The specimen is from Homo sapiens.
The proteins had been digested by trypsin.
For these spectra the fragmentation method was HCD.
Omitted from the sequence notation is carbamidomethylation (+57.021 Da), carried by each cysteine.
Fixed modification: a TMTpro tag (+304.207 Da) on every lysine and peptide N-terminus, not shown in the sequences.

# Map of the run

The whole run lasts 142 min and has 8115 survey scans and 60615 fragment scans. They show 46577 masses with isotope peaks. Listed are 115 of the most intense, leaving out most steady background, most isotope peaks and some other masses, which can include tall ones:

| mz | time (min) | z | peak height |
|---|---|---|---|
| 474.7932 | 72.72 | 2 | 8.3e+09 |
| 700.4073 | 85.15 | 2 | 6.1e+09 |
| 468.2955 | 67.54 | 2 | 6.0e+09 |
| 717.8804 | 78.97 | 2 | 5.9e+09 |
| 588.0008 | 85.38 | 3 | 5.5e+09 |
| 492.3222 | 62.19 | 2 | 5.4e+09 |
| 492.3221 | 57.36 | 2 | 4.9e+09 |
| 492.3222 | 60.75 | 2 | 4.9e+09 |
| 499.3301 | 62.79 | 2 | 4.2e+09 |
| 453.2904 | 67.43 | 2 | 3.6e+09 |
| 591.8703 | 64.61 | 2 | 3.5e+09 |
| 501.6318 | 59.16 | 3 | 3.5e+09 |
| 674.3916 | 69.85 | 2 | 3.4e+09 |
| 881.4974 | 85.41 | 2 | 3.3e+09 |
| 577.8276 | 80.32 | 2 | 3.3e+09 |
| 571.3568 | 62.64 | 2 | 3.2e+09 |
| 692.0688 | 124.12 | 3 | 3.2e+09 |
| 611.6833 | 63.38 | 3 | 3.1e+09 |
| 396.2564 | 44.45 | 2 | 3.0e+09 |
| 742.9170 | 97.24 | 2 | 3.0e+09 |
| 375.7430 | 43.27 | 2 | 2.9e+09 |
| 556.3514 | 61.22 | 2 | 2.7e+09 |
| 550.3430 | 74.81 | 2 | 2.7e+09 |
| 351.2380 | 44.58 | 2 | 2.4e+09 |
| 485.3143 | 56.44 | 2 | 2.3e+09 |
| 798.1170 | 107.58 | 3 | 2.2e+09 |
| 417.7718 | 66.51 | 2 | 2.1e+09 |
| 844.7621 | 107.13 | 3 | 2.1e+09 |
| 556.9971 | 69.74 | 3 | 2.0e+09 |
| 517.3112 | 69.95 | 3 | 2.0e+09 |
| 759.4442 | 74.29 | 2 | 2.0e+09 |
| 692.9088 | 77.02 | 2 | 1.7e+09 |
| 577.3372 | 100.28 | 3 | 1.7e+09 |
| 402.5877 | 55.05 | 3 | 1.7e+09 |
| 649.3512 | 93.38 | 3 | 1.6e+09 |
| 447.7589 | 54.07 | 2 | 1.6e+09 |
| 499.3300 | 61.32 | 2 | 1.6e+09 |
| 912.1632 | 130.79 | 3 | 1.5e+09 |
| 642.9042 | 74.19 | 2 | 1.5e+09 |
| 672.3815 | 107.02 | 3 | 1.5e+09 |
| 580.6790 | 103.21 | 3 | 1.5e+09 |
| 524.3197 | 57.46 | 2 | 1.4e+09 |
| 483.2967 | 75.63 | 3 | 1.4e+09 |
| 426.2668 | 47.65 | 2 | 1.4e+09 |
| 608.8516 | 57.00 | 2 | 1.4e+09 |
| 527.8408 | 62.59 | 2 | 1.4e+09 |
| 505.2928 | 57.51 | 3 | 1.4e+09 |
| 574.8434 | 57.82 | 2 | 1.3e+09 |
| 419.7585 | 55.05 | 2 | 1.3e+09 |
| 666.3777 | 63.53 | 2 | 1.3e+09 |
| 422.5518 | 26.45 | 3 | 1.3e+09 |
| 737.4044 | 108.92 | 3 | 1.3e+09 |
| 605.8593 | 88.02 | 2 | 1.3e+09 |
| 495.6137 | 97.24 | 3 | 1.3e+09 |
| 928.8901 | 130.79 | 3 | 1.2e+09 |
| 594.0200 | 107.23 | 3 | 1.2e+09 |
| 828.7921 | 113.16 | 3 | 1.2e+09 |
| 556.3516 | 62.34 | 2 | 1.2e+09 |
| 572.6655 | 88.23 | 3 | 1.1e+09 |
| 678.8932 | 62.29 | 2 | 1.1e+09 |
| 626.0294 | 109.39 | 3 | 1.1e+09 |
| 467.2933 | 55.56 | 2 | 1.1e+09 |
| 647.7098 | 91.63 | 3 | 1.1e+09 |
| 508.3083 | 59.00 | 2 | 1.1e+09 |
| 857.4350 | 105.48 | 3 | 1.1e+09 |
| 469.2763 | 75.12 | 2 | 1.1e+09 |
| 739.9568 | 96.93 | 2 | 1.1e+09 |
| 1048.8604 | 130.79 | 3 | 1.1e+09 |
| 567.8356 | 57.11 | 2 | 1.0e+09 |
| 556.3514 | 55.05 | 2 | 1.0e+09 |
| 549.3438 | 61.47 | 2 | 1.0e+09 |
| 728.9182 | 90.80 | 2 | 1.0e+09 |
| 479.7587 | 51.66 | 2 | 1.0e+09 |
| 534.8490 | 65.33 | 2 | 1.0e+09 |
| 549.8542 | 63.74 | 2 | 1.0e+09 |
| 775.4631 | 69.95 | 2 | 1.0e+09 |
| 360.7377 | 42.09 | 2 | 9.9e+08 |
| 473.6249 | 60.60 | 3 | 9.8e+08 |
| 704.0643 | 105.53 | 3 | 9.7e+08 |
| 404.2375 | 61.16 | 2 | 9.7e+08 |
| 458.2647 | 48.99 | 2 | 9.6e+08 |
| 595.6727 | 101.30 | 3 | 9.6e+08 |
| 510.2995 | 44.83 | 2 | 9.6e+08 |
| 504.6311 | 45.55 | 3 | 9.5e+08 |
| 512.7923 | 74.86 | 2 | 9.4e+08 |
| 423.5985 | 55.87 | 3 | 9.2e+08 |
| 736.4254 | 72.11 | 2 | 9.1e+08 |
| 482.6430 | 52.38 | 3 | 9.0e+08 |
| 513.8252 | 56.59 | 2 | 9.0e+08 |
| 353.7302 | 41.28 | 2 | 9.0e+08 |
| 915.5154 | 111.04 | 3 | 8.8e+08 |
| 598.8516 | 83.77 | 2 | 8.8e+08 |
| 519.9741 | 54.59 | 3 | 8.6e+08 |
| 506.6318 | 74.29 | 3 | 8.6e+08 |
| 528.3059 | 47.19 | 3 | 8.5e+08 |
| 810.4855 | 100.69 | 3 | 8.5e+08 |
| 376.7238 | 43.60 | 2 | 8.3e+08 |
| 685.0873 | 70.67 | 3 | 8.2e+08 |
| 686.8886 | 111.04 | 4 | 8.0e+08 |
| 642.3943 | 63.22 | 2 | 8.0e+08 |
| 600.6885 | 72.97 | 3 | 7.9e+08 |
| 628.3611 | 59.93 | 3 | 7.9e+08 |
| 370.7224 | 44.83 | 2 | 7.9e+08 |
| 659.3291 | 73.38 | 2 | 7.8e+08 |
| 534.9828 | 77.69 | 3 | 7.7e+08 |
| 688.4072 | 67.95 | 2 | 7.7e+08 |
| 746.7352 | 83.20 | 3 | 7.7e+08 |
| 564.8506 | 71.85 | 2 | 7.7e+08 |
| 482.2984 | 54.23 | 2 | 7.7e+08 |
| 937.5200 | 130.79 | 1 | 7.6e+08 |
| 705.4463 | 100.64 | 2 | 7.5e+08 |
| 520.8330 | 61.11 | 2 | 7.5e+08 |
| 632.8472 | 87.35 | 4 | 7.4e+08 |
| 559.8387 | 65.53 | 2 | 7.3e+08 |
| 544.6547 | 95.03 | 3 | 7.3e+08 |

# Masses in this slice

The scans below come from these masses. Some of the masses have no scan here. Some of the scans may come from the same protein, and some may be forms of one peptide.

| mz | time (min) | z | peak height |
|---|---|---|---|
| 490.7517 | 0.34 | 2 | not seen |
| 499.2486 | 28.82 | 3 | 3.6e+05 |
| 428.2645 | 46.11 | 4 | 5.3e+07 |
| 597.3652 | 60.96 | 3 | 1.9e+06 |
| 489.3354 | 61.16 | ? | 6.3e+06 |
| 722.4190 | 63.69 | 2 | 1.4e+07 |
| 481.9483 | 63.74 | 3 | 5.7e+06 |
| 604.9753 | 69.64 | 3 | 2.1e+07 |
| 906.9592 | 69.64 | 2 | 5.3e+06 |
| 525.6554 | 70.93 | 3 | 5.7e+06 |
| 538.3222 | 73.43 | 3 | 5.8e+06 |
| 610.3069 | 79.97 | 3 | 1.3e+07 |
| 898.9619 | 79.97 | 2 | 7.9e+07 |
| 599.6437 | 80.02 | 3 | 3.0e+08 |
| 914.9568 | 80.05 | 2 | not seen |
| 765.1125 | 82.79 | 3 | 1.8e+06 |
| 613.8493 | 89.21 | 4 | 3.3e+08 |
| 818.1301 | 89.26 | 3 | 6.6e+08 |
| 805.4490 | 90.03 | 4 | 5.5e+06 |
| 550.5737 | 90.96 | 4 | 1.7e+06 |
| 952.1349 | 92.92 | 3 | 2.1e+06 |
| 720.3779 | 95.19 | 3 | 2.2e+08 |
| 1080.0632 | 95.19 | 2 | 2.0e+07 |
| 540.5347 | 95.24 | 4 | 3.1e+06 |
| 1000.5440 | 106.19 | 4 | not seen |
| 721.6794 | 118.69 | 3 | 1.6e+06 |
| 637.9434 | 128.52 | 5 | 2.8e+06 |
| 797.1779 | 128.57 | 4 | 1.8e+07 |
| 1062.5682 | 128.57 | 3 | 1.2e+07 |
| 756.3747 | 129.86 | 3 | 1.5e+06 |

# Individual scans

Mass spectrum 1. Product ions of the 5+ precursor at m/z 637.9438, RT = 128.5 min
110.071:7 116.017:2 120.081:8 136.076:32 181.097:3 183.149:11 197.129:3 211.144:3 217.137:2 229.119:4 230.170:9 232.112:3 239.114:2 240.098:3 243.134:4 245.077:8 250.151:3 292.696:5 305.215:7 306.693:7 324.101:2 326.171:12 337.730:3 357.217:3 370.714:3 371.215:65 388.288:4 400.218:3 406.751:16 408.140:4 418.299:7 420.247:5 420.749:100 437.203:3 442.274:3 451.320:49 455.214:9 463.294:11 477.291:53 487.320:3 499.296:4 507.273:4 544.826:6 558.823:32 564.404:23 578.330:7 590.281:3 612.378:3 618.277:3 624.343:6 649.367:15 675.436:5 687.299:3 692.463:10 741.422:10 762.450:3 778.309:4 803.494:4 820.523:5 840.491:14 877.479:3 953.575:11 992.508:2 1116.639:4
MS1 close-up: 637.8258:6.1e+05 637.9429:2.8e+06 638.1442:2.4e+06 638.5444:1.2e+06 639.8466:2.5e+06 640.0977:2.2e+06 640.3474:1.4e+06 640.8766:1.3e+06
Call: HGLEVIYMIEPIDEYCVQQLK - 99%
Peak assignments:
| m/z | ion |
|---|---|
| 110.071 | imm(H) |
| 136.076 | imm(Y) |
| 183.149 | internal PI-CO |
| 211.144 | internal PI |
| 229.119 | internal EV |
| 243.134 | internal LE |
| 245.077 | internal DE |
| 250.151 | b2 2+ |
| 305.215 | whole tag |
| 306.693 | b3 2+ |
| 324.101 | internal YC |
| 326.171 | internal PID |
| 371.215 | b4 2+ |
| 408.140 | internal DEY |
| 420.749 | b5 2+ |
| 442.274 | b1 |
| 451.320 | y1 |
| 455.214 | internal EPID |
| 477.291 | b6 2+ |
| 499.296 | b2 |
| 558.823 | b7 2+ |
| 564.404 | y2 |
| 612.378 | b3 |
| 618.277 | internal PIDEY |
| 624.343 | b8 2+ |
| 675.436 | y3-NH3 |
| 692.463 | y3 |
| 741.422 | b4 |
| 778.309 | internal PIDEYC |
| 803.494 | y4-NH3 |
| 820.523 | y4 |
| 840.491 | b5 |
| 953.575 | b6 |
| 1116.639 | b7 |

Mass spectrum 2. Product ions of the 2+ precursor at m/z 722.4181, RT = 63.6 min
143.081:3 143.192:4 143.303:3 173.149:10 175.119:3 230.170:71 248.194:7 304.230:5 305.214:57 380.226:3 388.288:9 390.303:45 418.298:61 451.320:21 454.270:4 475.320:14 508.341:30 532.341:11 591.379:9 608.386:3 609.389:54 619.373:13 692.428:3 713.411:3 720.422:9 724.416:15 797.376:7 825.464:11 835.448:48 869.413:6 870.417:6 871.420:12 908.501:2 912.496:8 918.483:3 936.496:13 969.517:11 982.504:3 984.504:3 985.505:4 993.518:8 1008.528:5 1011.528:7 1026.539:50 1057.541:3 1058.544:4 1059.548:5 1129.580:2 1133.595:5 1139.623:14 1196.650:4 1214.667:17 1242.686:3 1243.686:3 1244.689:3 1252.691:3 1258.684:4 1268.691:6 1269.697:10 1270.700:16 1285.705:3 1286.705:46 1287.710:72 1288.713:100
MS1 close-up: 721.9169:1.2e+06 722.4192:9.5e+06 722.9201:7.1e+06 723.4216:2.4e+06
Call: IGGSTDTGK - 99%
Peak assignments:
| m/z | ion |
|---|---|
| 305.214 | whole tag |
| 390.303 | a1 |
| 418.298 | b1 |
| 451.320 | y1 |
| 475.320 | b2 |
| 508.341 | y2 |
| 532.341 | b3 |
| 591.379 | y3-H2O |
| 609.389 | y3 |
| 619.373 | b4 |
| 692.428 | a5 |
| 713.411 | parent-H2O 2+ |
| 720.422 | b5 |
| 724.416 | y4 |
| 825.464 | y5 |
| 835.448 | b6 |
| 908.501 | a7 |
| 912.496 | y6 |
| 918.483 | b7-H2O |
| 936.496 | b7 |
| 969.517 | y7 |
| 993.518 | b8 |
| 1008.528 | y8-H2O |
| 1026.539 | y8 |

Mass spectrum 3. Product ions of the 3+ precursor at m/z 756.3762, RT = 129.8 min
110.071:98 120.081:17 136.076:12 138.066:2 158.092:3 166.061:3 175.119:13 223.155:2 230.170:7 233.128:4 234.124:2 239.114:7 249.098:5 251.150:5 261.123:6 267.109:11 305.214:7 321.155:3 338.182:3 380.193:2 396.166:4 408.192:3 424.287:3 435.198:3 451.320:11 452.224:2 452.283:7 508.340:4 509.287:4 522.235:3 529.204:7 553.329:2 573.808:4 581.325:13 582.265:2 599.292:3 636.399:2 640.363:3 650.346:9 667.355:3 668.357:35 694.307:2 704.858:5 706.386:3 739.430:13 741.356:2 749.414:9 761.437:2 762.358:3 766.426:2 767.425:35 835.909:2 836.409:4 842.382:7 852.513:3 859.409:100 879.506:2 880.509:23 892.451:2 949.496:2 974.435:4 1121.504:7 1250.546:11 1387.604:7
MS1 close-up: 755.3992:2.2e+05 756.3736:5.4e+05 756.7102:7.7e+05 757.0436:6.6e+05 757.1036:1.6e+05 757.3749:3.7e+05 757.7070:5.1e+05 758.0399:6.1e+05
Call: FESVIHEFDPYFNYR - 99%
Peak assignments:
| m/z | ion |
|---|---|
| 110.071 | imm(H) |
| 120.081 | imm(F) |
| 136.076 | imm(Y) |
| 158.092 | y1-NH3 |
| 175.119 | y1 |
| 223.155 | internal IH-CO |
| 233.128 | internal PY-CO |
| 239.114 | internal HE-CO |
| 249.098 | internal HE-H2O |
| 251.150 | internal IH |
| 261.123 | internal PY |
| 267.109 | internal HE |
| 305.214 | whole tag |
| 321.155 | y2-NH3 |
| 338.182 | y2 |
| 380.193 | internal IHE |
| 408.192 | internal PYF |
| 424.287 | a1 |
| 435.198 | y3-NH3 |
| 452.224 | y3 |
| 452.283 | b1 |
| 509.287 | b6 2+ |
| 522.235 | internal PYFN |
| 529.204 | internal HEFD |
| 553.329 | a2 |
| 573.808 | b7 2+ |
| 581.325 | b2 |
| 582.265 | y4-NH3 |
| 599.292 | y4 |
| 640.363 | a3 |
| 650.346 | b3-H2O |
| 668.357 | b3 |
| 694.307 | y10 2+ |
| 704.858 | b9 2+ |
| 739.430 | a4 |
| 749.414 | b4-H2O |
| 762.358 | y5 |
| 767.425 | b4 |
| 842.382 | y6-NH3 |
| 852.513 | a5 |
| 859.409 | y6 |
| 880.509 | b5 |
| 974.435 | y7 |
| 1121.504 | y8 |
| 1250.546 | y9 |
| 1387.604 | y10 |

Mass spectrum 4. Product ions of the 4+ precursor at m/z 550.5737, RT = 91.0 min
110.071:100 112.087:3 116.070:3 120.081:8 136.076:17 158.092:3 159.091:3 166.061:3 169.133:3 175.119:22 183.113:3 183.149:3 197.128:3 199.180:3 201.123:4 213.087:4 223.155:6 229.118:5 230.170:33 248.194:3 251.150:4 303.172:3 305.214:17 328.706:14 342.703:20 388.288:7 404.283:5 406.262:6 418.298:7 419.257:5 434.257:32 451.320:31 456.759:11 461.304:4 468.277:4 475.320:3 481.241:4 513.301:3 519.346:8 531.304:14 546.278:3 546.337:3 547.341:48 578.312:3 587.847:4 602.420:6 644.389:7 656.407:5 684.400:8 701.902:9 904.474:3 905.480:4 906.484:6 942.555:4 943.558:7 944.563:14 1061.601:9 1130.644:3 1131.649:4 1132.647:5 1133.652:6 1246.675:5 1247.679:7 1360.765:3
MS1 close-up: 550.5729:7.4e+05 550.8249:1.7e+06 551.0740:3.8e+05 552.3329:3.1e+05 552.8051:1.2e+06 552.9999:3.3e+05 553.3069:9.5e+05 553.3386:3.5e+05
Call: ELHIN[Deamidated]LIPNKQDR - 99%
Peak assignments:
| m/z | ion |
|---|---|
| 110.071 | imm(H) |
| 112.087 | imm(R-NH3) |
| 158.092 | y1-NH3 |
| 175.119 | y1 |
| 201.123 | internal IN[Deamidated]-CO |
| 223.155 | internal LH-CO |
| 229.118 | internal IN[Deamidated] |
| 251.150 | internal LH |
| 305.214 | whole tag |
| 342.703 | b3 2+ |
| 406.262 | a1 |
| 434.257 | b1 |
| 456.759 | b5 2+ |
| 513.301 | b6 2+ |
| 519.346 | a2 |
| 531.304 | y6 2+ |
| 547.341 | b2 |
| 587.847 | y7 2+ |
| 644.389 | y8 2+ |
| 656.407 | a3 |
| 684.400 | b3 |
| 701.902 | y9 2+ |
| 1061.601 | y6 |

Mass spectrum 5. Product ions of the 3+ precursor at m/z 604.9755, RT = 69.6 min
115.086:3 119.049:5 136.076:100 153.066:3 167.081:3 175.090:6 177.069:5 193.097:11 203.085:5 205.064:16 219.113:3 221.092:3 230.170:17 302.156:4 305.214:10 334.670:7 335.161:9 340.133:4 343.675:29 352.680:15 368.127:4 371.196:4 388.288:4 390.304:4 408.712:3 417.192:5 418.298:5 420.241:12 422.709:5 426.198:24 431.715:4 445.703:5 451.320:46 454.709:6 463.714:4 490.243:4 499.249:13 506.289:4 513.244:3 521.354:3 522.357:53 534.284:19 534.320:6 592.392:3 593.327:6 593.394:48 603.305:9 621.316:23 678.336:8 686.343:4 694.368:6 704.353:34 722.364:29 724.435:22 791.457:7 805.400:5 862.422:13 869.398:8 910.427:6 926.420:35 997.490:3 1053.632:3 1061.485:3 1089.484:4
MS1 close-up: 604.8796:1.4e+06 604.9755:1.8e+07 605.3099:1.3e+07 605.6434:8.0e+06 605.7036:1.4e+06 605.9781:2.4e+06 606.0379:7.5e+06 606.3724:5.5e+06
Call: DNSTM[Oxidation]GYMAAK - 99%
Peak assignments:
| m/z | ion |
|---|---|
| 136.076 | imm(Y) |
| 175.090 | internal MA-CO |
| 177.069 | internal M[Oxidation]G-CO |
| 193.097 | internal GY-CO |
| 203.085 | internal MA |
| 205.064 | internal M[Oxidation]G |
| 221.092 | internal GY |
| 305.214 | whole tag |
| 368.127 | internal M[Oxidation]GY |
| 420.241 | b1 |
| 451.320 | y1 |
| 506.289 | a2 |
| 522.357 | y2 |
| 534.284 | b2 |
| 593.327 | a3 |
| 593.394 | y3 |
| 603.305 | b3-H2O |
| 621.316 | b3 |
| 694.368 | a4 |
| 704.353 | b4-H2O |
| 722.364 | b4 |
| 724.435 | y4 |
| 805.400 | b5-CH4SO |
| 862.422 | b6-CH4SO |
| 869.398 | b5 |
| 926.420 | b6 |
| 1061.485 | a7 |
| 1089.484 | b7 |

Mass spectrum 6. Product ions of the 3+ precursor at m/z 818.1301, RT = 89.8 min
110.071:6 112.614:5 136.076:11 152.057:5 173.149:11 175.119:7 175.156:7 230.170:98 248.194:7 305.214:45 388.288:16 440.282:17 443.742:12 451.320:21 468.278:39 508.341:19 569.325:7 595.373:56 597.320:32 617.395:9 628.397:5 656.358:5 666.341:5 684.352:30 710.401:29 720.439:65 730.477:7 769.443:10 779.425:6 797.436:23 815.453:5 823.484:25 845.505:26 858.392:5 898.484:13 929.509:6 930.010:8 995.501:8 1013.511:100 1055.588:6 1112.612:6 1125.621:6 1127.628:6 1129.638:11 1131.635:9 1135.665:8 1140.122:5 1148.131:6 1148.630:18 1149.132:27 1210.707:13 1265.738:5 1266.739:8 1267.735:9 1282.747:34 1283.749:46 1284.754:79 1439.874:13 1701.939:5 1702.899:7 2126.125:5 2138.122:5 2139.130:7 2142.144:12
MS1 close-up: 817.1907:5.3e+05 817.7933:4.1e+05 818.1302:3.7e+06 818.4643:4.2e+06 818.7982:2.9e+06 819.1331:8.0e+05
Call: YESLTDPSKLDSGK - 99%
Peak assignments:
| m/z | ion |
|---|---|
| 136.076 | imm(Y) |
| 305.214 | whole tag |
| 440.282 | a1 |
| 451.320 | y1 |
| 468.278 | b1 |
| 508.341 | y2 |
| 569.325 | a2 |
| 595.373 | y3 |
| 597.320 | b2 |
| 617.395 | internal PSK |
| 628.397 | y6 2+ |
| 656.358 | a3 |
| 666.341 | b3-H2O |
| 684.352 | b3 |
| 710.401 | y4 |
| 720.439 | y8 2+ |
| 730.477 | internal PSKL |
| 769.443 | y9-NH3 2+ |
| 779.425 | b4-H2O |
| 797.436 | b4 |
| 815.453 | b9 2+ |
| 823.484 | y5 |
| 845.505 | internal PSKLD |
| 898.484 | b5 |
| 929.509 | b11 2+ |
| 930.010 | b11 2+ 13C |
| 995.501 | b6-H2O |
| 1013.511 | b6 |
| 1439.874 | y8 |

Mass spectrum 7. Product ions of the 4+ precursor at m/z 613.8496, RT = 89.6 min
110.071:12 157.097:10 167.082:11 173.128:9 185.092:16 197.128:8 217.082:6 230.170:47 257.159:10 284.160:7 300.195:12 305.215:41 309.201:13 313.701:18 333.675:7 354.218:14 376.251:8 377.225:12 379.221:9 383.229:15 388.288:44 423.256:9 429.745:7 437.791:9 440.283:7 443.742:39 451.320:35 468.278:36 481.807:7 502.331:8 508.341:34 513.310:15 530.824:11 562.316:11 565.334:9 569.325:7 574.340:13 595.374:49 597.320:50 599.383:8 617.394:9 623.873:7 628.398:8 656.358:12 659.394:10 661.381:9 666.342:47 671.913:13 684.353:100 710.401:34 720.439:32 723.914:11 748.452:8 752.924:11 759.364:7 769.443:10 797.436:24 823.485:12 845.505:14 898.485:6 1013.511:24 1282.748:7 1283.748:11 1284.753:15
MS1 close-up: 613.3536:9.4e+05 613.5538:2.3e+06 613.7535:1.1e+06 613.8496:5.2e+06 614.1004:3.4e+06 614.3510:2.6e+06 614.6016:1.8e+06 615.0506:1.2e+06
Same neutral mass as scan 6, in a different charge state and at about the same time. Recurring here: that scan's b6, y1, y2, y3, y4, y5, y6 2+ and y8 2+.
Call: YESLTDPSKLDSGK - 99%
Peak assignments:
| m/z | ion |
|---|---|
| 157.097 | internal PS-CO |
| 167.082 | internal PS-H2O |
| 185.092 | internal PS |
| 217.082 | internal ES |
| 305.215 | whole tag |
| 440.283 | a1 |
| 451.320 | y1 |
| 468.278 | b1 |
| 508.341 | y2 |
| 569.325 | a2 |
| 595.374 | y3 |
| 597.320 | b2 |
| 599.383 | internal PSK-H2O |
| 617.394 | internal PSK |
| 628.398 | y6 2+ |
| 656.358 | a3 |
| 666.342 | b3-H2O |
| 671.913 | y7 2+ |
| 684.353 | b3 |
| 710.401 | y4 |
| 720.439 | y8 2+ |
| 748.452 | internal SKLD |
| 769.443 | y9-NH3 2+ |
| 797.436 | b4 |
| 823.485 | y5 |
| 845.505 | internal PSKLD |
| 898.485 | b5 |
| 1013.511 | b6 |

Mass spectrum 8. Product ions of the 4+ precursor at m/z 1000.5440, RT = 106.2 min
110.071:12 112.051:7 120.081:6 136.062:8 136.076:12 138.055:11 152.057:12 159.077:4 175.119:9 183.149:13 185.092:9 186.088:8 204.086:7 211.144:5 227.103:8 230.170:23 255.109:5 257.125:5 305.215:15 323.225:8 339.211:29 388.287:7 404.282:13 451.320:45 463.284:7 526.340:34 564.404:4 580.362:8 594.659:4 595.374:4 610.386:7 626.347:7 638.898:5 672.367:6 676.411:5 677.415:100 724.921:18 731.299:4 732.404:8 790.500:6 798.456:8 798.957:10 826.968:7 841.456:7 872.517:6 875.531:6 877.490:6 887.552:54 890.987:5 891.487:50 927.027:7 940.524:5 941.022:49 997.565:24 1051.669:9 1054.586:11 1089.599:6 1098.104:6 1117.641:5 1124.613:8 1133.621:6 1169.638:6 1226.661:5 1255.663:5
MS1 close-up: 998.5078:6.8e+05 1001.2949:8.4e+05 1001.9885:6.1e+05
Call: VGGTKPAGGDFGEVLNSAANASATTTEPLPEK - 99%
Peak assignments:
| m/z | ion |
|---|---|
| 120.081 | imm(F) |
| 159.077 | internal GT |
| 183.149 | internal PL-CO |
| 186.088 | internal AN |
| 211.144 | internal PL |
| 227.103 | internal EP |
| 257.125 | internal AAN |
| 305.215 | whole tag |
| 339.211 | y3 2+ |
| 404.282 | b1 |
| 451.320 | y1 |
| 526.340 | b5 2+ |
| 580.362 | y2 |
| 610.386 | b7 2+ |
| 638.898 | b8 2+ |
| 677.415 | y3 |
| 724.921 | b10 2+ |
| 790.500 | y4 |
| 798.456 | b11 2+ |
| 798.957 | b11 2+ 13C |
| 826.968 | b12 2+ |
| 887.552 | y5 |
| 891.487 | b13 2+ |
| 941.022 | b14 2+ |
| 997.565 | b15 2+ |
| 1051.669 | b5 |
| 1054.586 | b16 2+ |
| 1098.104 | b17 2+ |
| 1117.641 | y7 |
| 1124.613 | b18-H2O 2+ |
| 1133.621 | b18 2+ |

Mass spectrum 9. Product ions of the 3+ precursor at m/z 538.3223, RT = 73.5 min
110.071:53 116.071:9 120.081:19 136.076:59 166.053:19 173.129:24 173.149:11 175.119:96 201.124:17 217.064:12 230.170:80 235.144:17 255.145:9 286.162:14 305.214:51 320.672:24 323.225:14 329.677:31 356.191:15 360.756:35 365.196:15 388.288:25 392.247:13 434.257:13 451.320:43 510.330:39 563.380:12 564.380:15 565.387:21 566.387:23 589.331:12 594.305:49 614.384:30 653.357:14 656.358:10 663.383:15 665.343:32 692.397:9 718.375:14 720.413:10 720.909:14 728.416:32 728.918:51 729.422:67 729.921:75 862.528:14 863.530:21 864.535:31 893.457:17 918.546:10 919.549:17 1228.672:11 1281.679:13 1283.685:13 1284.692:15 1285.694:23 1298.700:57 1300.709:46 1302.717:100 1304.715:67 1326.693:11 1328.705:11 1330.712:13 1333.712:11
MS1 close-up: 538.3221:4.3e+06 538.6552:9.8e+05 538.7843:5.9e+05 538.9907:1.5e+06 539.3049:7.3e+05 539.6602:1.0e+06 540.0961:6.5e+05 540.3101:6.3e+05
Call: SSDALDKIR - 99%
Peak assignments:
| m/z | ion |
|---|---|
| 175.119 | y1 |
| 305.214 | whole tag |
| 360.756 | y3 2+ |
| 392.247 | b1 |
| 510.330 | y6 2+ |
| 594.305 | b3 |
| 663.383 | b7 2+ |
| 665.343 | b4 |
| 893.457 | b6 |

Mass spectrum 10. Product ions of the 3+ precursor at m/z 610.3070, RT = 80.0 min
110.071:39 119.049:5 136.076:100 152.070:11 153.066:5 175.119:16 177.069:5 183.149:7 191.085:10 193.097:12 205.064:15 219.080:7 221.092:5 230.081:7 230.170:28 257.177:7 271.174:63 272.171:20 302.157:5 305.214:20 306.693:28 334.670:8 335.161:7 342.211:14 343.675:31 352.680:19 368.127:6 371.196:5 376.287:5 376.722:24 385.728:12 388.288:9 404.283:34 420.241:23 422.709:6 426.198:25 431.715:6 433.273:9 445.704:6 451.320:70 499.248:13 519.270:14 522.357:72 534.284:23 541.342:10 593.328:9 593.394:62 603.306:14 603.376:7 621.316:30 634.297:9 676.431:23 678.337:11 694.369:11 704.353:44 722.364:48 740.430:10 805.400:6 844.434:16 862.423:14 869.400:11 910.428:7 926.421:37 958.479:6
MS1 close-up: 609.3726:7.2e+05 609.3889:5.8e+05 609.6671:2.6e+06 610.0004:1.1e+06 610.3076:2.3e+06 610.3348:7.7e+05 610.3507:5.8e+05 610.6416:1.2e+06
Compared with scan 5, the neutral mass is about 15.99 Da heavier. Shared peaks include that scan's b2, b3, b4, b5, b6, y1, y2 and y3. Shifted by that mass: that scan's y4 to 740.430.
Call: DNSTM[Oxidation]GYM[Oxidation]AAK - 99%
Peak assignments:
| m/z | ion |
|---|---|
| 136.076 | imm(Y) |
| 177.069 | internal M[Oxidation]G-CO |
| 191.085 | internal M[Oxidation]A-CO |
| 193.097 | internal GY-CO |
| 205.064 | internal M[Oxidation]G |
| 219.080 | internal M[Oxidation]A |
| 221.092 | internal GY |
| 305.214 | whole tag |
| 368.127 | internal M[Oxidation]GY |
| 420.241 | b1 |
| 451.320 | y1 |
| 522.357 | y2 |
| 534.284 | b2 |
| 593.394 | y3 |
| 603.306 | b3-H2O |
| 621.316 | b3 |
| 676.431 | y4-CH4SO |
| 694.369 | a4 |
| 704.353 | b4-H2O |
| 722.364 | b4 |
| 740.430 | y4 |
| 805.400 | b5-CH4SO |
| 862.423 | b6-CH4SO |
| 869.400 | b5 |
| 926.421 | b6 |
Likely interfering peptide: VHAASVNPIDVNMR (3+), giving y1 175.119, y4 519.270, b2 541.342, y5 634.297, y7 844.434, y8 958.479

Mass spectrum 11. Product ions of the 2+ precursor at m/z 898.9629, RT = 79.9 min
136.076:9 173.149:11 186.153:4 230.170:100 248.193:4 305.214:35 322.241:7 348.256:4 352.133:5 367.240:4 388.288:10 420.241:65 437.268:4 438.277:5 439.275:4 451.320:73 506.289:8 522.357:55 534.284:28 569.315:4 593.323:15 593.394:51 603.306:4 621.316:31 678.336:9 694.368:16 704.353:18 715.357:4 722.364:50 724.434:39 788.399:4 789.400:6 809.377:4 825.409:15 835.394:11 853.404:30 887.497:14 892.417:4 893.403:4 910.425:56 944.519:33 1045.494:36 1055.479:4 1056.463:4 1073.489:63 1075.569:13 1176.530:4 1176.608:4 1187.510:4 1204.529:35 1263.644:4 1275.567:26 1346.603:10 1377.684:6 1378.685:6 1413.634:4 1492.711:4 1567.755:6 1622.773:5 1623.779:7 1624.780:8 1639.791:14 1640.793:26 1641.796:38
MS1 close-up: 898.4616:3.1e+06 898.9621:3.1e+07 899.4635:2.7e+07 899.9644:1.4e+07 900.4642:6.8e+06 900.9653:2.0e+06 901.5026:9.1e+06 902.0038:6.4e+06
Compared with scan 5, the neutral mass is about 15.99 Da lighter. Shared peaks include scan 5's b1, b2, b3, b4, y1, y2, y3 and y4. Moved by the same mass: that scan's b5 to 853.404, b6 to 910.425, b7 to 1073.489.
Call: DNSTMGYMAAK - 99%
Peak assignments:
| m/z | ion |
|---|---|
| 136.076 | imm(Y) |
| 305.214 | whole tag |
| 352.133 | internal MGY |
| 420.241 | b1 |
| 451.320 | y1 |
| 506.289 | a2 |
| 522.357 | y2 |
| 534.284 | b2 |
| 593.323 | a3 |
| 593.394 | y3 |
| 603.306 | b3-H2O |
| 621.316 | b3 |
| 694.368 | a4 |
| 704.353 | b4-H2O |
| 722.364 | b4 |
| 724.434 | y4 |
| 825.409 | a5 |
| 835.394 | b5-H2O |
| 853.404 | b5 |
| 887.497 | y5 |
| 892.417 | b6-H2O |
| 893.403 | b6-NH3 |
| 910.425 | b6 |
| 944.519 | y6 |
| 1045.494 | a7 |
| 1055.479 | b7-H2O |
| 1056.463 | b7-NH3 |
| 1073.489 | b7 |
| 1075.569 | y7 |
| 1176.530 | a8 |
| 1176.608 | y8 |
| 1187.510 | b8-NH3 |
| 1204.529 | b8 |
| 1263.644 | y9 |
| 1275.567 | b9 |
| 1346.603 | b10 |
| 1377.684 | y10 |
| 1378.685 | y10 13C |

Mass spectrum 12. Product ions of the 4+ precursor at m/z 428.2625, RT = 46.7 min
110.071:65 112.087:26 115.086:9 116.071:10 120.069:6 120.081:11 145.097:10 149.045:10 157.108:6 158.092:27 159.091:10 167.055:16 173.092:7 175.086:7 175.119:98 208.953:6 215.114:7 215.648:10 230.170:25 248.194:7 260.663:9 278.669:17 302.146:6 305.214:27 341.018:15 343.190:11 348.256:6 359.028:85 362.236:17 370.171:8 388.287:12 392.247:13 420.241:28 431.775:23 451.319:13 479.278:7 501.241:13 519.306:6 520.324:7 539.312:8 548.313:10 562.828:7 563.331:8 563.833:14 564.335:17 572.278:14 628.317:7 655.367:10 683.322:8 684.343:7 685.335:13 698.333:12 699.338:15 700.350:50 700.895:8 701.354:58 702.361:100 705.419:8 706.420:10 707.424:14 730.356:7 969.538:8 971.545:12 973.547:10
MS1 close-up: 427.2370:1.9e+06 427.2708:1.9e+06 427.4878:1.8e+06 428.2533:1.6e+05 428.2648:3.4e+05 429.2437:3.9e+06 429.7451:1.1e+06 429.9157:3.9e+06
Call: no peptide assigned

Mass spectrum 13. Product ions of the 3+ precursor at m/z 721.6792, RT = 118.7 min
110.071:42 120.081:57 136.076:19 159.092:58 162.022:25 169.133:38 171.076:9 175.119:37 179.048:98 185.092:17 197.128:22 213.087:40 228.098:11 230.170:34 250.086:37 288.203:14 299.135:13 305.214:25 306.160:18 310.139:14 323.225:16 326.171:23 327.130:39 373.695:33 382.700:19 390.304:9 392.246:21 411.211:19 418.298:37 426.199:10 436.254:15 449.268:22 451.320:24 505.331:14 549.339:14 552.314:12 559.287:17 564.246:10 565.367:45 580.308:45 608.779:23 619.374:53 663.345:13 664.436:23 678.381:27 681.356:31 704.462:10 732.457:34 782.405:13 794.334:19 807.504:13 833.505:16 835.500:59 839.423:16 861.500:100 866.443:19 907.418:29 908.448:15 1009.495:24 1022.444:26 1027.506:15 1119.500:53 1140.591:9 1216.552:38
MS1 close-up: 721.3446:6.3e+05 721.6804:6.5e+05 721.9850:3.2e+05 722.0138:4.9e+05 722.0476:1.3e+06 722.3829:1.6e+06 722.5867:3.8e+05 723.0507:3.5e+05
Call: SGMTTGSTLPVEGGFWAC at M+1 - 99%
Peak assignments:
| m/z | ion |
|---|---|
| 120.081 | imm(F) |
| 159.092 | imm(W) |
| 179.048 | y1 |
| 250.086 | y2 |
| 305.214 | whole tag |
| 326.171 | internal PVE |
| 392.246 | b1 |
| 449.268 | b2 |
| 552.314 | a3 |
| 580.308 | b3 |
| 663.345 | b4-H2O |
| 681.356 | b4 |
| 782.405 | b5 |
| 839.423 | b6 |
| 908.448 | b7-H2O |
| 1009.495 | b8-H2O |
| 1022.444 | y9 |
| 1027.506 | b8 |
| 1140.591 | b9 |

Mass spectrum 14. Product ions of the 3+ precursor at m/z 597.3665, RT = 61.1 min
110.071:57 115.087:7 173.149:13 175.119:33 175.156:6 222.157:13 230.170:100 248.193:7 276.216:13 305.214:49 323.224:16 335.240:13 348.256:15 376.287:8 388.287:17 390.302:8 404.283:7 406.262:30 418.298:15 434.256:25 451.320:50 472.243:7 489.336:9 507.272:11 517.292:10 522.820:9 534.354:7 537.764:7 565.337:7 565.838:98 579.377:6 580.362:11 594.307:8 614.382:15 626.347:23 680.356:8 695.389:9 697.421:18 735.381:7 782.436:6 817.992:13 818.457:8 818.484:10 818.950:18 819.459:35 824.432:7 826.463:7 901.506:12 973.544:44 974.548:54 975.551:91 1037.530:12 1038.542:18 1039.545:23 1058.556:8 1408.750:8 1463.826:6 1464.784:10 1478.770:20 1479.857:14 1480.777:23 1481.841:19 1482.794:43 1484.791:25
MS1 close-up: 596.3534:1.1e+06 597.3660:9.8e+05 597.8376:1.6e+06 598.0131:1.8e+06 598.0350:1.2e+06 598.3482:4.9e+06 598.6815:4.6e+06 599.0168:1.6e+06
Call: SDVETAKK - 35%
Peak assignments:
| m/z | ion |
|---|---|
| 305.214 | whole tag |
| 451.320 | y1 |
| 507.272 | b2 |
| 735.381 | b4 |

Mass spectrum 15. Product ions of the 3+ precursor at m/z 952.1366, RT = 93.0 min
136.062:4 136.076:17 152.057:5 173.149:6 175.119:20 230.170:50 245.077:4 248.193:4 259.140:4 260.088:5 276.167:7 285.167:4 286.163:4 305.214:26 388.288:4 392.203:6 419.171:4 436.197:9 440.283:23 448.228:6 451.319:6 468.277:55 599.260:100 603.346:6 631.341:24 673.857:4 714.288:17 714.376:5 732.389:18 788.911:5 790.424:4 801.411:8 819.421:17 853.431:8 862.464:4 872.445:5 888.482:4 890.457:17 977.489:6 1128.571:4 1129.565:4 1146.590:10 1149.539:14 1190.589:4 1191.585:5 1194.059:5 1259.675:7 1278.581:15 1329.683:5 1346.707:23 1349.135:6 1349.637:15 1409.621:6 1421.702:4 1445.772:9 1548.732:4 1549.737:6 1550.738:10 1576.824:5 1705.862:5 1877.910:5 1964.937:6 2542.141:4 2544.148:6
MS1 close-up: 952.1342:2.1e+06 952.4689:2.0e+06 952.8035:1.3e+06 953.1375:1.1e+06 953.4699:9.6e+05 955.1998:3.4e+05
Call: YYTSASGDEMVSLKDYCTR - 99%
Peak assignments:
| m/z | ion |
|---|---|
| 136.076 | imm(Y) |
| 175.119 | y1 |
| 245.077 | internal DE |
| 259.140 | y2-NH3 |
| 260.088 | internal SGD |
| 276.167 | y2 |
| 305.214 | whole tag |
| 419.171 | y3-NH3 |
| 436.197 | y3 |
| 440.283 | a1 |
| 468.277 | b1 |
| 599.260 | y4 |
| 603.346 | a2 |
| 631.341 | b2 |
| 673.857 | y8 2+ |
| 714.288 | y5 |
| 714.376 | b3-H2O |
| 732.389 | b3 |
| 788.911 | y10 2+ |
| 801.411 | b4-H2O |
| 819.421 | b4 |
| 853.431 | y11 2+ |
| 862.464 | a5 |
| 872.445 | b5-H2O |
| 890.457 | b5 |
| 977.489 | b6 |
| 1128.571 | b15 2+ |
| 1129.565 | y6-NH3 |
| 1146.590 | y6 |
| 1149.539 | b8 |
| 1194.059 | y18 2+ |
| 1259.675 | y7 |
| 1278.581 | b9 |
| 1329.683 | y8-NH3 |
| 1346.707 | y8 |
| 1409.621 | b10 |
| 1445.772 | y9 |
| 1576.824 | y10 |
| 1705.862 | y11 |
| 1877.910 | y13 |
| 1964.937 | y14 |

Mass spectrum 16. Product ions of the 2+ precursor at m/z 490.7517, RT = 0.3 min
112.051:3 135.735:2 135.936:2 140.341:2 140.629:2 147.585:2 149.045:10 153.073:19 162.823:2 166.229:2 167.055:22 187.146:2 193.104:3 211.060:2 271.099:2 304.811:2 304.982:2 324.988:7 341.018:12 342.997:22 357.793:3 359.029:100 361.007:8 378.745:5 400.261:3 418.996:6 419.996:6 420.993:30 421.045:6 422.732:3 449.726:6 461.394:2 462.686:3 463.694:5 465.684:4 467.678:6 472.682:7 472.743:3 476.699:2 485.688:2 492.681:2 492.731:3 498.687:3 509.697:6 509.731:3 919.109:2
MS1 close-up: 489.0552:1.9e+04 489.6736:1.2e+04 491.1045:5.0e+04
Call: none found

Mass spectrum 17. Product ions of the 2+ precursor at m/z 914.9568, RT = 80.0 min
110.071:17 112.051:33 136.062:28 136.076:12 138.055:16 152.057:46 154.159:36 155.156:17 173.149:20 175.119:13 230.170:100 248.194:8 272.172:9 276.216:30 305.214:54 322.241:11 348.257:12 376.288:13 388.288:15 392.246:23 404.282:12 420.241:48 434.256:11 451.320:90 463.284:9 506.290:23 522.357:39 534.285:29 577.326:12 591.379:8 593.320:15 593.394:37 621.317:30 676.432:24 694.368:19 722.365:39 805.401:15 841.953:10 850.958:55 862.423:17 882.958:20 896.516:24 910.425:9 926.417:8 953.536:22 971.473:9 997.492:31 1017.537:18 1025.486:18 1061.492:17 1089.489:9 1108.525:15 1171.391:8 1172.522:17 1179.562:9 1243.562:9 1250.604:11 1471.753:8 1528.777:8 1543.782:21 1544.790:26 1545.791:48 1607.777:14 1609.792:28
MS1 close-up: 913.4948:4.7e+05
Same neutral mass as scan 10, at another charge and at about the same time. Recurring here: scan 10's b1, b2, b3, b4, b6, y1, y2 and y3.
Call: DNSTM[Oxidation]GYM[Oxidation]AAK - 99%
Peak assignments:
| m/z | ion |
|---|---|
| 136.076 | imm(Y) |
| 305.214 | whole tag |
| 392.246 | a1 |
| 420.241 | b1 |
| 451.320 | y1 |
| 506.290 | a2 |
| 522.357 | y2 |
| 534.285 | b2 |
| 593.320 | a3 |
| 593.394 | y3 |
| 621.317 | b3 |
| 676.432 | y4-CH4SO |
| 694.368 | a4 |
| 722.365 | b4 |
| 805.401 | b5-CH4SO |
| 862.423 | b6-CH4SO |
| 882.958 | parent-CH4SO 2+ |
| 896.516 | y6-CH4SO |
| 926.417 | b6 |
| 1025.486 | b7-CH4SO |
| 1061.492 | a7 |
| 1089.489 | b7 |
| 1172.522 | b8-CH4SO |
| 1243.562 | b9-CH4SO |

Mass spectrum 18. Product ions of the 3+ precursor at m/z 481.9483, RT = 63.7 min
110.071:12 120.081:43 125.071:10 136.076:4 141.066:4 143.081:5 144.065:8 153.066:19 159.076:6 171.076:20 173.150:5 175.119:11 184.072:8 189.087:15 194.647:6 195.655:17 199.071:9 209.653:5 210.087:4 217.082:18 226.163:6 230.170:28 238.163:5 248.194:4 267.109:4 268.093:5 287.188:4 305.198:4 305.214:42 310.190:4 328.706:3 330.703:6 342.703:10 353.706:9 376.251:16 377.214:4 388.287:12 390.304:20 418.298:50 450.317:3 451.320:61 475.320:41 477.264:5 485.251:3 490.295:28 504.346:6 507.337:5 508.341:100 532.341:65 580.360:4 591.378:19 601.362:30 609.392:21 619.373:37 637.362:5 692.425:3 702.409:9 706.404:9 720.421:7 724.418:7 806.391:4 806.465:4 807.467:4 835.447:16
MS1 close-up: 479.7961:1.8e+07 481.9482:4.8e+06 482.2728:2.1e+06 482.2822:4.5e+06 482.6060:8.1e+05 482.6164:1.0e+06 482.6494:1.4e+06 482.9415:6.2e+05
Same neutral mass as scan 2, in a different charge state and at about the same time. Recurring here: that scan's b3, b4, b5, b6, y1, y2, y3 and y4.
Call: IGGSTDTGK - 99%
Peak assignments:
| m/z | ion |
|---|---|
| 141.066 | internal TG-H2O |
| 159.076 | internal TG |
| 171.076 | internal ST-H2O |
| 189.087 | internal ST |
| 199.071 | internal TD-H2O |
| 217.082 | internal TD |
| 226.163 | y1 2+ |
| 305.198 | y3 2+ |
| 305.214 | whole tag |
| 353.706 | y4-H2O 2+ |
| 390.304 | a1 |
| 418.298 | b1 |
| 451.320 | y1 |
| 475.320 | b2 |
| 504.346 | a3 |
| 508.341 | y2 |
| 532.341 | b3 |
| 591.378 | y3-H2O |
| 601.362 | b4-H2O |
| 609.392 | y3 |
| 619.373 | b4 |
| 692.425 | a5 |
| 702.409 | b5-H2O |
| 706.404 | y4-H2O |
| 720.421 | b5 |
| 724.418 | y4 |
| 835.447 | b6 |

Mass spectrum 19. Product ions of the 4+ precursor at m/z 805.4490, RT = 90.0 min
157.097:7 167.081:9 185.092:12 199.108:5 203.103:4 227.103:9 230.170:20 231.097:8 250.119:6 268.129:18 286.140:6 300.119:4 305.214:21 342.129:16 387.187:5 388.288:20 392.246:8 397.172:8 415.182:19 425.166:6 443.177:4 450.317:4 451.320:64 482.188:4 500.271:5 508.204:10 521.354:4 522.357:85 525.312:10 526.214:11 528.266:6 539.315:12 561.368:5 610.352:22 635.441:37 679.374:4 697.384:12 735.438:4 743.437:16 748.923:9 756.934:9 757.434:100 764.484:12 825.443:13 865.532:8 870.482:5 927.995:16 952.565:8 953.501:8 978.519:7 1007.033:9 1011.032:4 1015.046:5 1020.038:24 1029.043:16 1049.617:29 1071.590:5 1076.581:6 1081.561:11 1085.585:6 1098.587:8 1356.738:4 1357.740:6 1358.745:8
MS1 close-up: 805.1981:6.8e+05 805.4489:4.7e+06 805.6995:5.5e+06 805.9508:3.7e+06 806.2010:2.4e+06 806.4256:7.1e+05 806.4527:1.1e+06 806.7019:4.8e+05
Call: SFASQQQKPEDTTIPSTELAK - 99%
Peak assignments:
| m/z | ion |
|---|---|
| 157.097 | internal PS-CO |
| 167.081 | internal PS-H2O |
| 185.092 | internal PS |
| 199.108 | internal PE-CO |
| 203.103 | internal TT |
| 227.103 | internal PE |
| 231.097 | internal TE |
| 268.129 | internal PST-H2O |
| 286.140 | internal PST |
| 305.214 | whole tag |
| 342.129 | internal PED |
| 392.246 | b1 |
| 415.182 | internal PSTE |
| 443.177 | internal PEDT |
| 451.320 | y1 |
| 522.357 | y2 |
| 525.312 | y7 2+ |
| 528.266 | internal PSTEL |
| 539.315 | b2 |
| 561.368 | internal QK |
| 610.352 | b3 |
| 635.441 | y3 |
| 679.374 | b4-H2O |
| 697.384 | b4 |
| 748.923 | b8-NH3 2+ |
| 757.434 | b8 2+ |
| 764.484 | y4 |
| 825.443 | b5 |
| 865.532 | y5 |
| 870.482 | b10 2+ |
| 927.995 | b11 2+ |
| 952.565 | y6 |
| 953.501 | b6 |
| 978.519 | b12 2+ |
| 1020.038 | b13-H2O 2+ |
| 1029.043 | b13 2+ |
| 1049.617 | y7 |
| 1076.581 | b14-H2O 2+ |
| 1081.561 | b7 |
| 1085.585 | b14 2+ |

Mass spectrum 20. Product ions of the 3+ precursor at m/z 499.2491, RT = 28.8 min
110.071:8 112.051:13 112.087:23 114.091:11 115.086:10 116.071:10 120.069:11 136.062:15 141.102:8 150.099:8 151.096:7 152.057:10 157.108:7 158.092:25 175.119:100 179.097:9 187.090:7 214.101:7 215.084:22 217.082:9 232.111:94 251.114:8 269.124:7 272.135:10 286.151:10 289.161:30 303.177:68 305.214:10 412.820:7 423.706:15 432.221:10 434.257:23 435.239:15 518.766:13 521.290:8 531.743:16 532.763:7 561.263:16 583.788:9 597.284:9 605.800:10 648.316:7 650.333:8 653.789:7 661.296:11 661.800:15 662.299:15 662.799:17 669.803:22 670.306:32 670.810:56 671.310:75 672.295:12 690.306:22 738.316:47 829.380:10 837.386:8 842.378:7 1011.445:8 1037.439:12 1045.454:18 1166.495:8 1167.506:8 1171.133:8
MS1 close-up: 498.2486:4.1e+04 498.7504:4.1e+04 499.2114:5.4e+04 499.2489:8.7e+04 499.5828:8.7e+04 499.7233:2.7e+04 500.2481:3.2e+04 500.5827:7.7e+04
Call: ESEREEEQR - 99%
Peak assignments:
| m/z | ion |
|---|---|
| 112.087 | imm(R-NH3) |
| 157.108 | y1-H2O |
| 158.092 | y1-NH3 |
| 175.119 | y1 |
| 286.151 | y2-NH3 |
| 303.177 | y2 |
| 305.214 | whole tag |
| 423.706 | y6 2+ |
| 432.221 | y3 |
| 434.257 | b1 |
| 521.290 | b2 |
| 531.743 | y8 2+ |
| 532.763 | b6 2+ |
| 561.263 | y4 |
| 597.284 | b7 2+ |
| 650.333 | b3 |
| 672.295 | y5-H2O |
| 690.306 | y5 |
| 829.380 | y6-NH3 |
| 1045.454 | y8-NH3 |

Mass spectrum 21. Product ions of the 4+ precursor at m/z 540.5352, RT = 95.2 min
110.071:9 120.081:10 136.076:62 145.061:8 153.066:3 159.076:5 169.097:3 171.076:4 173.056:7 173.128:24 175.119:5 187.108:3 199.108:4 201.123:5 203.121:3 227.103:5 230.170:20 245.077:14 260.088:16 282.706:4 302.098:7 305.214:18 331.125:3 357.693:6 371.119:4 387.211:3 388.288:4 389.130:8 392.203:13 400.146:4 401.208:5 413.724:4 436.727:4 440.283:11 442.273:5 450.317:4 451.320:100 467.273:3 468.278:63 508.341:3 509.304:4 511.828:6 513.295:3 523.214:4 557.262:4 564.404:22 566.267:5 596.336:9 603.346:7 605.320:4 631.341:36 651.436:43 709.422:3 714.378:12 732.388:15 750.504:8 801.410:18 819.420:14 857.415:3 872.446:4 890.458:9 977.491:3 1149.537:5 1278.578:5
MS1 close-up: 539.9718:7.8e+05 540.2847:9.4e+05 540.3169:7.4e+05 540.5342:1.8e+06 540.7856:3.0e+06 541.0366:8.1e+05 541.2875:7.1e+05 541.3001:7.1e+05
Against scan 15, the neutral mass is about 695.28 Da lighter. Shared peaks include that scan's b1, b2, b3, b4, b5, b6, b8 and b9. Moved by the same mass: scan 15's y6 to 451.320 (y1 here), y7 to 564.404 (y2 here), y8 to 651.436 (y3 here), y9 to 750.504 (y4 here).
Call: YYTSASGDEMVSLK - 99%
Peak assignments:
| m/z | ion |
|---|---|
| 136.076 | imm(Y) |
| 145.061 | internal SG |
| 159.076 | internal SA |
| 169.097 | internal VS-H2O |
| 173.056 | internal GD |
| 173.128 | internal SL-CO |
| 187.108 | internal VS |
| 201.123 | internal SL |
| 245.077 | internal DE |
| 260.088 | internal SGD |
| 282.706 | y2 2+ |
| 302.098 | internal GDE |
| 305.214 | whole tag |
| 331.125 | internal ASGD |
| 389.130 | internal SGDE |
| 440.283 | a1 |
| 451.320 | y1 |
| 468.278 | b1 |
| 564.404 | y2 |
| 603.346 | a2 |
| 631.341 | b2 |
| 651.436 | y3 |
| 714.378 | y11 2+ |
| 732.388 | b3 |
| 750.504 | y4 |
| 801.410 | b4-H2O |
| 819.420 | b4 |
| 872.446 | b5-H2O |
| 890.458 | b5 |
| 977.491 | b6 |
| 1149.537 | b8 |
| 1278.578 | b9 |

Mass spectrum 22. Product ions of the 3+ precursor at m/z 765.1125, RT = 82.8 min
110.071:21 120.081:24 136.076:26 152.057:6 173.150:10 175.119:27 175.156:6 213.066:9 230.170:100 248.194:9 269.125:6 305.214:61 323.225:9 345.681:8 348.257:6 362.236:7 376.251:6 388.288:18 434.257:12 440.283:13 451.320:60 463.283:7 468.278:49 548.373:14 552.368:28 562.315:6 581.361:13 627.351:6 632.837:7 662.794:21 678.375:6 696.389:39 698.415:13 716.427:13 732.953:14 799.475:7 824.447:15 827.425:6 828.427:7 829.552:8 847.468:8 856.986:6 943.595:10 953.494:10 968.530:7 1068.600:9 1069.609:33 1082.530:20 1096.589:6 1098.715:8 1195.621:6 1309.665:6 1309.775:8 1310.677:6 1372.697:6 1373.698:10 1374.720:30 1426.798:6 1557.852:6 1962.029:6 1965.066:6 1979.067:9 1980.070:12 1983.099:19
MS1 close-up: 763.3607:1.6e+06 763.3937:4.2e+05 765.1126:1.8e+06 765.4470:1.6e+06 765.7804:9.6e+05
Call: YIDQEELNKTK - 99%
Peak assignments:
| m/z | ion |
|---|---|
| 136.076 | imm(Y) |
| 305.214 | whole tag |
| 440.283 | a1 |
| 451.320 | y1 |
| 468.278 | b1 |
| 552.368 | y2 |
| 581.361 | b2 |
| 678.375 | b3-H2O |
| 696.389 | b3 |
| 799.475 | y8 2+ |
| 824.447 | b4 |
| 856.986 | y9 2+ |
| 953.494 | b5 |
| 1082.530 | b6 |
| 1098.715 | y4 |
| 1195.621 | b7 |
| 1309.665 | b8 |
| 1310.677 | b8 13C |

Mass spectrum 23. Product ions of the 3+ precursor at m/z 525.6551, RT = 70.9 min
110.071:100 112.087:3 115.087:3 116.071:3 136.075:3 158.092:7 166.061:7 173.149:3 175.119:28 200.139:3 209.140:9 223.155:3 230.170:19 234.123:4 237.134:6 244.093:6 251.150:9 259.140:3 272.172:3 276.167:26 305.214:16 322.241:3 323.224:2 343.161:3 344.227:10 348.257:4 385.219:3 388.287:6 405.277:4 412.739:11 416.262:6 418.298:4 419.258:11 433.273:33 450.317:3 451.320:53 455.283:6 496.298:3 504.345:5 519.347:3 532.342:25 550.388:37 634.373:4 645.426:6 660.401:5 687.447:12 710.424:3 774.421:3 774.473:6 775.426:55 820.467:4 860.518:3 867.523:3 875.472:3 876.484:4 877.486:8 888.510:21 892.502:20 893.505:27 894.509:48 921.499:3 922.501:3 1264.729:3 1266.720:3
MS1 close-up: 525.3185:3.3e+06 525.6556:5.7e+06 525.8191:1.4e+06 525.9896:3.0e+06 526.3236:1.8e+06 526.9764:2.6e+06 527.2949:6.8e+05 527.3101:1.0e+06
Call: QVQDLHVK - 99%
Peak assignments:
| m/z | ion |
|---|---|
| 110.071 | imm(H) |
| 209.140 | internal HV-CO |
| 223.155 | internal LH-CO |
| 237.134 | internal HV |
| 244.093 | internal QD |
| 251.150 | internal LH |
| 305.214 | whole tag |
| 343.161 | internal VQD |
| 344.227 | y3 2+ |
| 405.277 | a1 |
| 433.273 | b1 |
| 451.320 | y1 |
| 504.345 | a2 |
| 532.342 | b2 |
| 550.388 | y2 |
| 660.401 | b3 |
| 687.447 | y3 |
| 775.426 | b4 |
| 860.518 | a5 |
| 888.510 | b5 |

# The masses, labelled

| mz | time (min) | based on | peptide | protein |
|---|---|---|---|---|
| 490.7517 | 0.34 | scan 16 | no label | - |
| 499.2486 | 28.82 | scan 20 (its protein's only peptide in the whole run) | ESEREEEQR | EPS15 (rests on one peptide) |
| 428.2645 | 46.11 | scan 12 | no label | - |
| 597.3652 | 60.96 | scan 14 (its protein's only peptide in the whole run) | SDVETAKK (only a guess) | RADIL, if the peptide is right (rests on one peptide) |
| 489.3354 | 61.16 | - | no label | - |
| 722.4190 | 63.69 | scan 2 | IGGSTDTGK | STT3A |
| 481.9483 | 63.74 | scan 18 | IGGSTDTGK | STT3A |
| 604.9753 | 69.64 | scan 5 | DNSTM[Oxidation]GYMAAK | HSP90AA1 |
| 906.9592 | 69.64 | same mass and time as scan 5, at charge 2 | DNSTM[Oxidation]GYMAAK | HSP90AA1 |
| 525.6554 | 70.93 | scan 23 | QVQDLHVK | HOOK1 |
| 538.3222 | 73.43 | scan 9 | SSDALDKIR | HSP90AA1 |
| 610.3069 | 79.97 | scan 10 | DNSTM[Oxidation]GYM[Oxidation]AAK | HSP90AA1 |
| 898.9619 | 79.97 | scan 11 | DNSTMGYMAAK | HSP90AA1 |
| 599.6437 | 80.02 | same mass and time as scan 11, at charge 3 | DNSTMGYMAAK | HSP90AA1 |
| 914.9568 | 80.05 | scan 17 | DNSTM[Oxidation]GYM[Oxidation]AAK | HSP90AA1 |
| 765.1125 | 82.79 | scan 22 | YIDQEELNKTK | HSP90AA1 (or a close relative) |
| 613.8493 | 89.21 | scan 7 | YESLTDPSKLDSGK | HSP90AA1 (or a close relative) |
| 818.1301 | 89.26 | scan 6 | YESLTDPSKLDSGK | HSP90AA1 (or a close relative) |
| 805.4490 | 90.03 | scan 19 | SFASQQQKPEDTTIPSTELAK | PSMD8 |
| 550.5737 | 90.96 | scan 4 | ELHIN[Deamidated]LIPNKQDR | HSP90AA1 |
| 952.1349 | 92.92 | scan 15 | YYTSASGDEMVSLKDYCTR | HSP90AA1 |
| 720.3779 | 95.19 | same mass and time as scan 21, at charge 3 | YYTSASGDEMVSLK | HSP90AA1 |
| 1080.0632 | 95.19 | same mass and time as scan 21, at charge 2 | YYTSASGDEMVSLK | HSP90AA1 |
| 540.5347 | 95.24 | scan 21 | YYTSASGDEMVSLK | HSP90AA1 |
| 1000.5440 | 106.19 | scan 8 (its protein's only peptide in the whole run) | VGGTKPAGGDFGEVLNSAANASATTTEPLPEK | TPD52 (rests on one peptide) |
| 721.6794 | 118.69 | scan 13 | SGMTTGSTLPVEGGFWAC at M+1 | DCXR |
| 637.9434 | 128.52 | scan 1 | HGLEVIYMIEPIDEYCVQQLK | HSP90AA1 |
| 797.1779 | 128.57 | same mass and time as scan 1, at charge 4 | HGLEVIYMIEPIDEYCVQQLK | HSP90AA1 |
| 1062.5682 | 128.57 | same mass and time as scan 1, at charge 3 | HGLEVIYMIEPIDEYCVQQLK | HSP90AA1 |
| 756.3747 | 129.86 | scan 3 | FESVIHEFDPYFNYR | STT3A |

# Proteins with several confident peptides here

- Scans 1, 4, 5, 6, 7, 9, 10, 11, 15, 17, 21 and 22: 8 peptides of Heat shock protein HSP 90-alpha (HSP90AA1, P07900). These scans cover residues 52-87, 284-294, 465-483, 514-534 and 621-631 of its 732 residues. 2 of the peptides could also come from a close relative.
- Scans 2, 3 and 18: 2 peptides of Dolichyl-diphosphooligosaccharide--protein glycosyltransferase subunit STT3A (STT3A, P46977). These scans cover residues 41-55 and 602-610 of its 705 residues.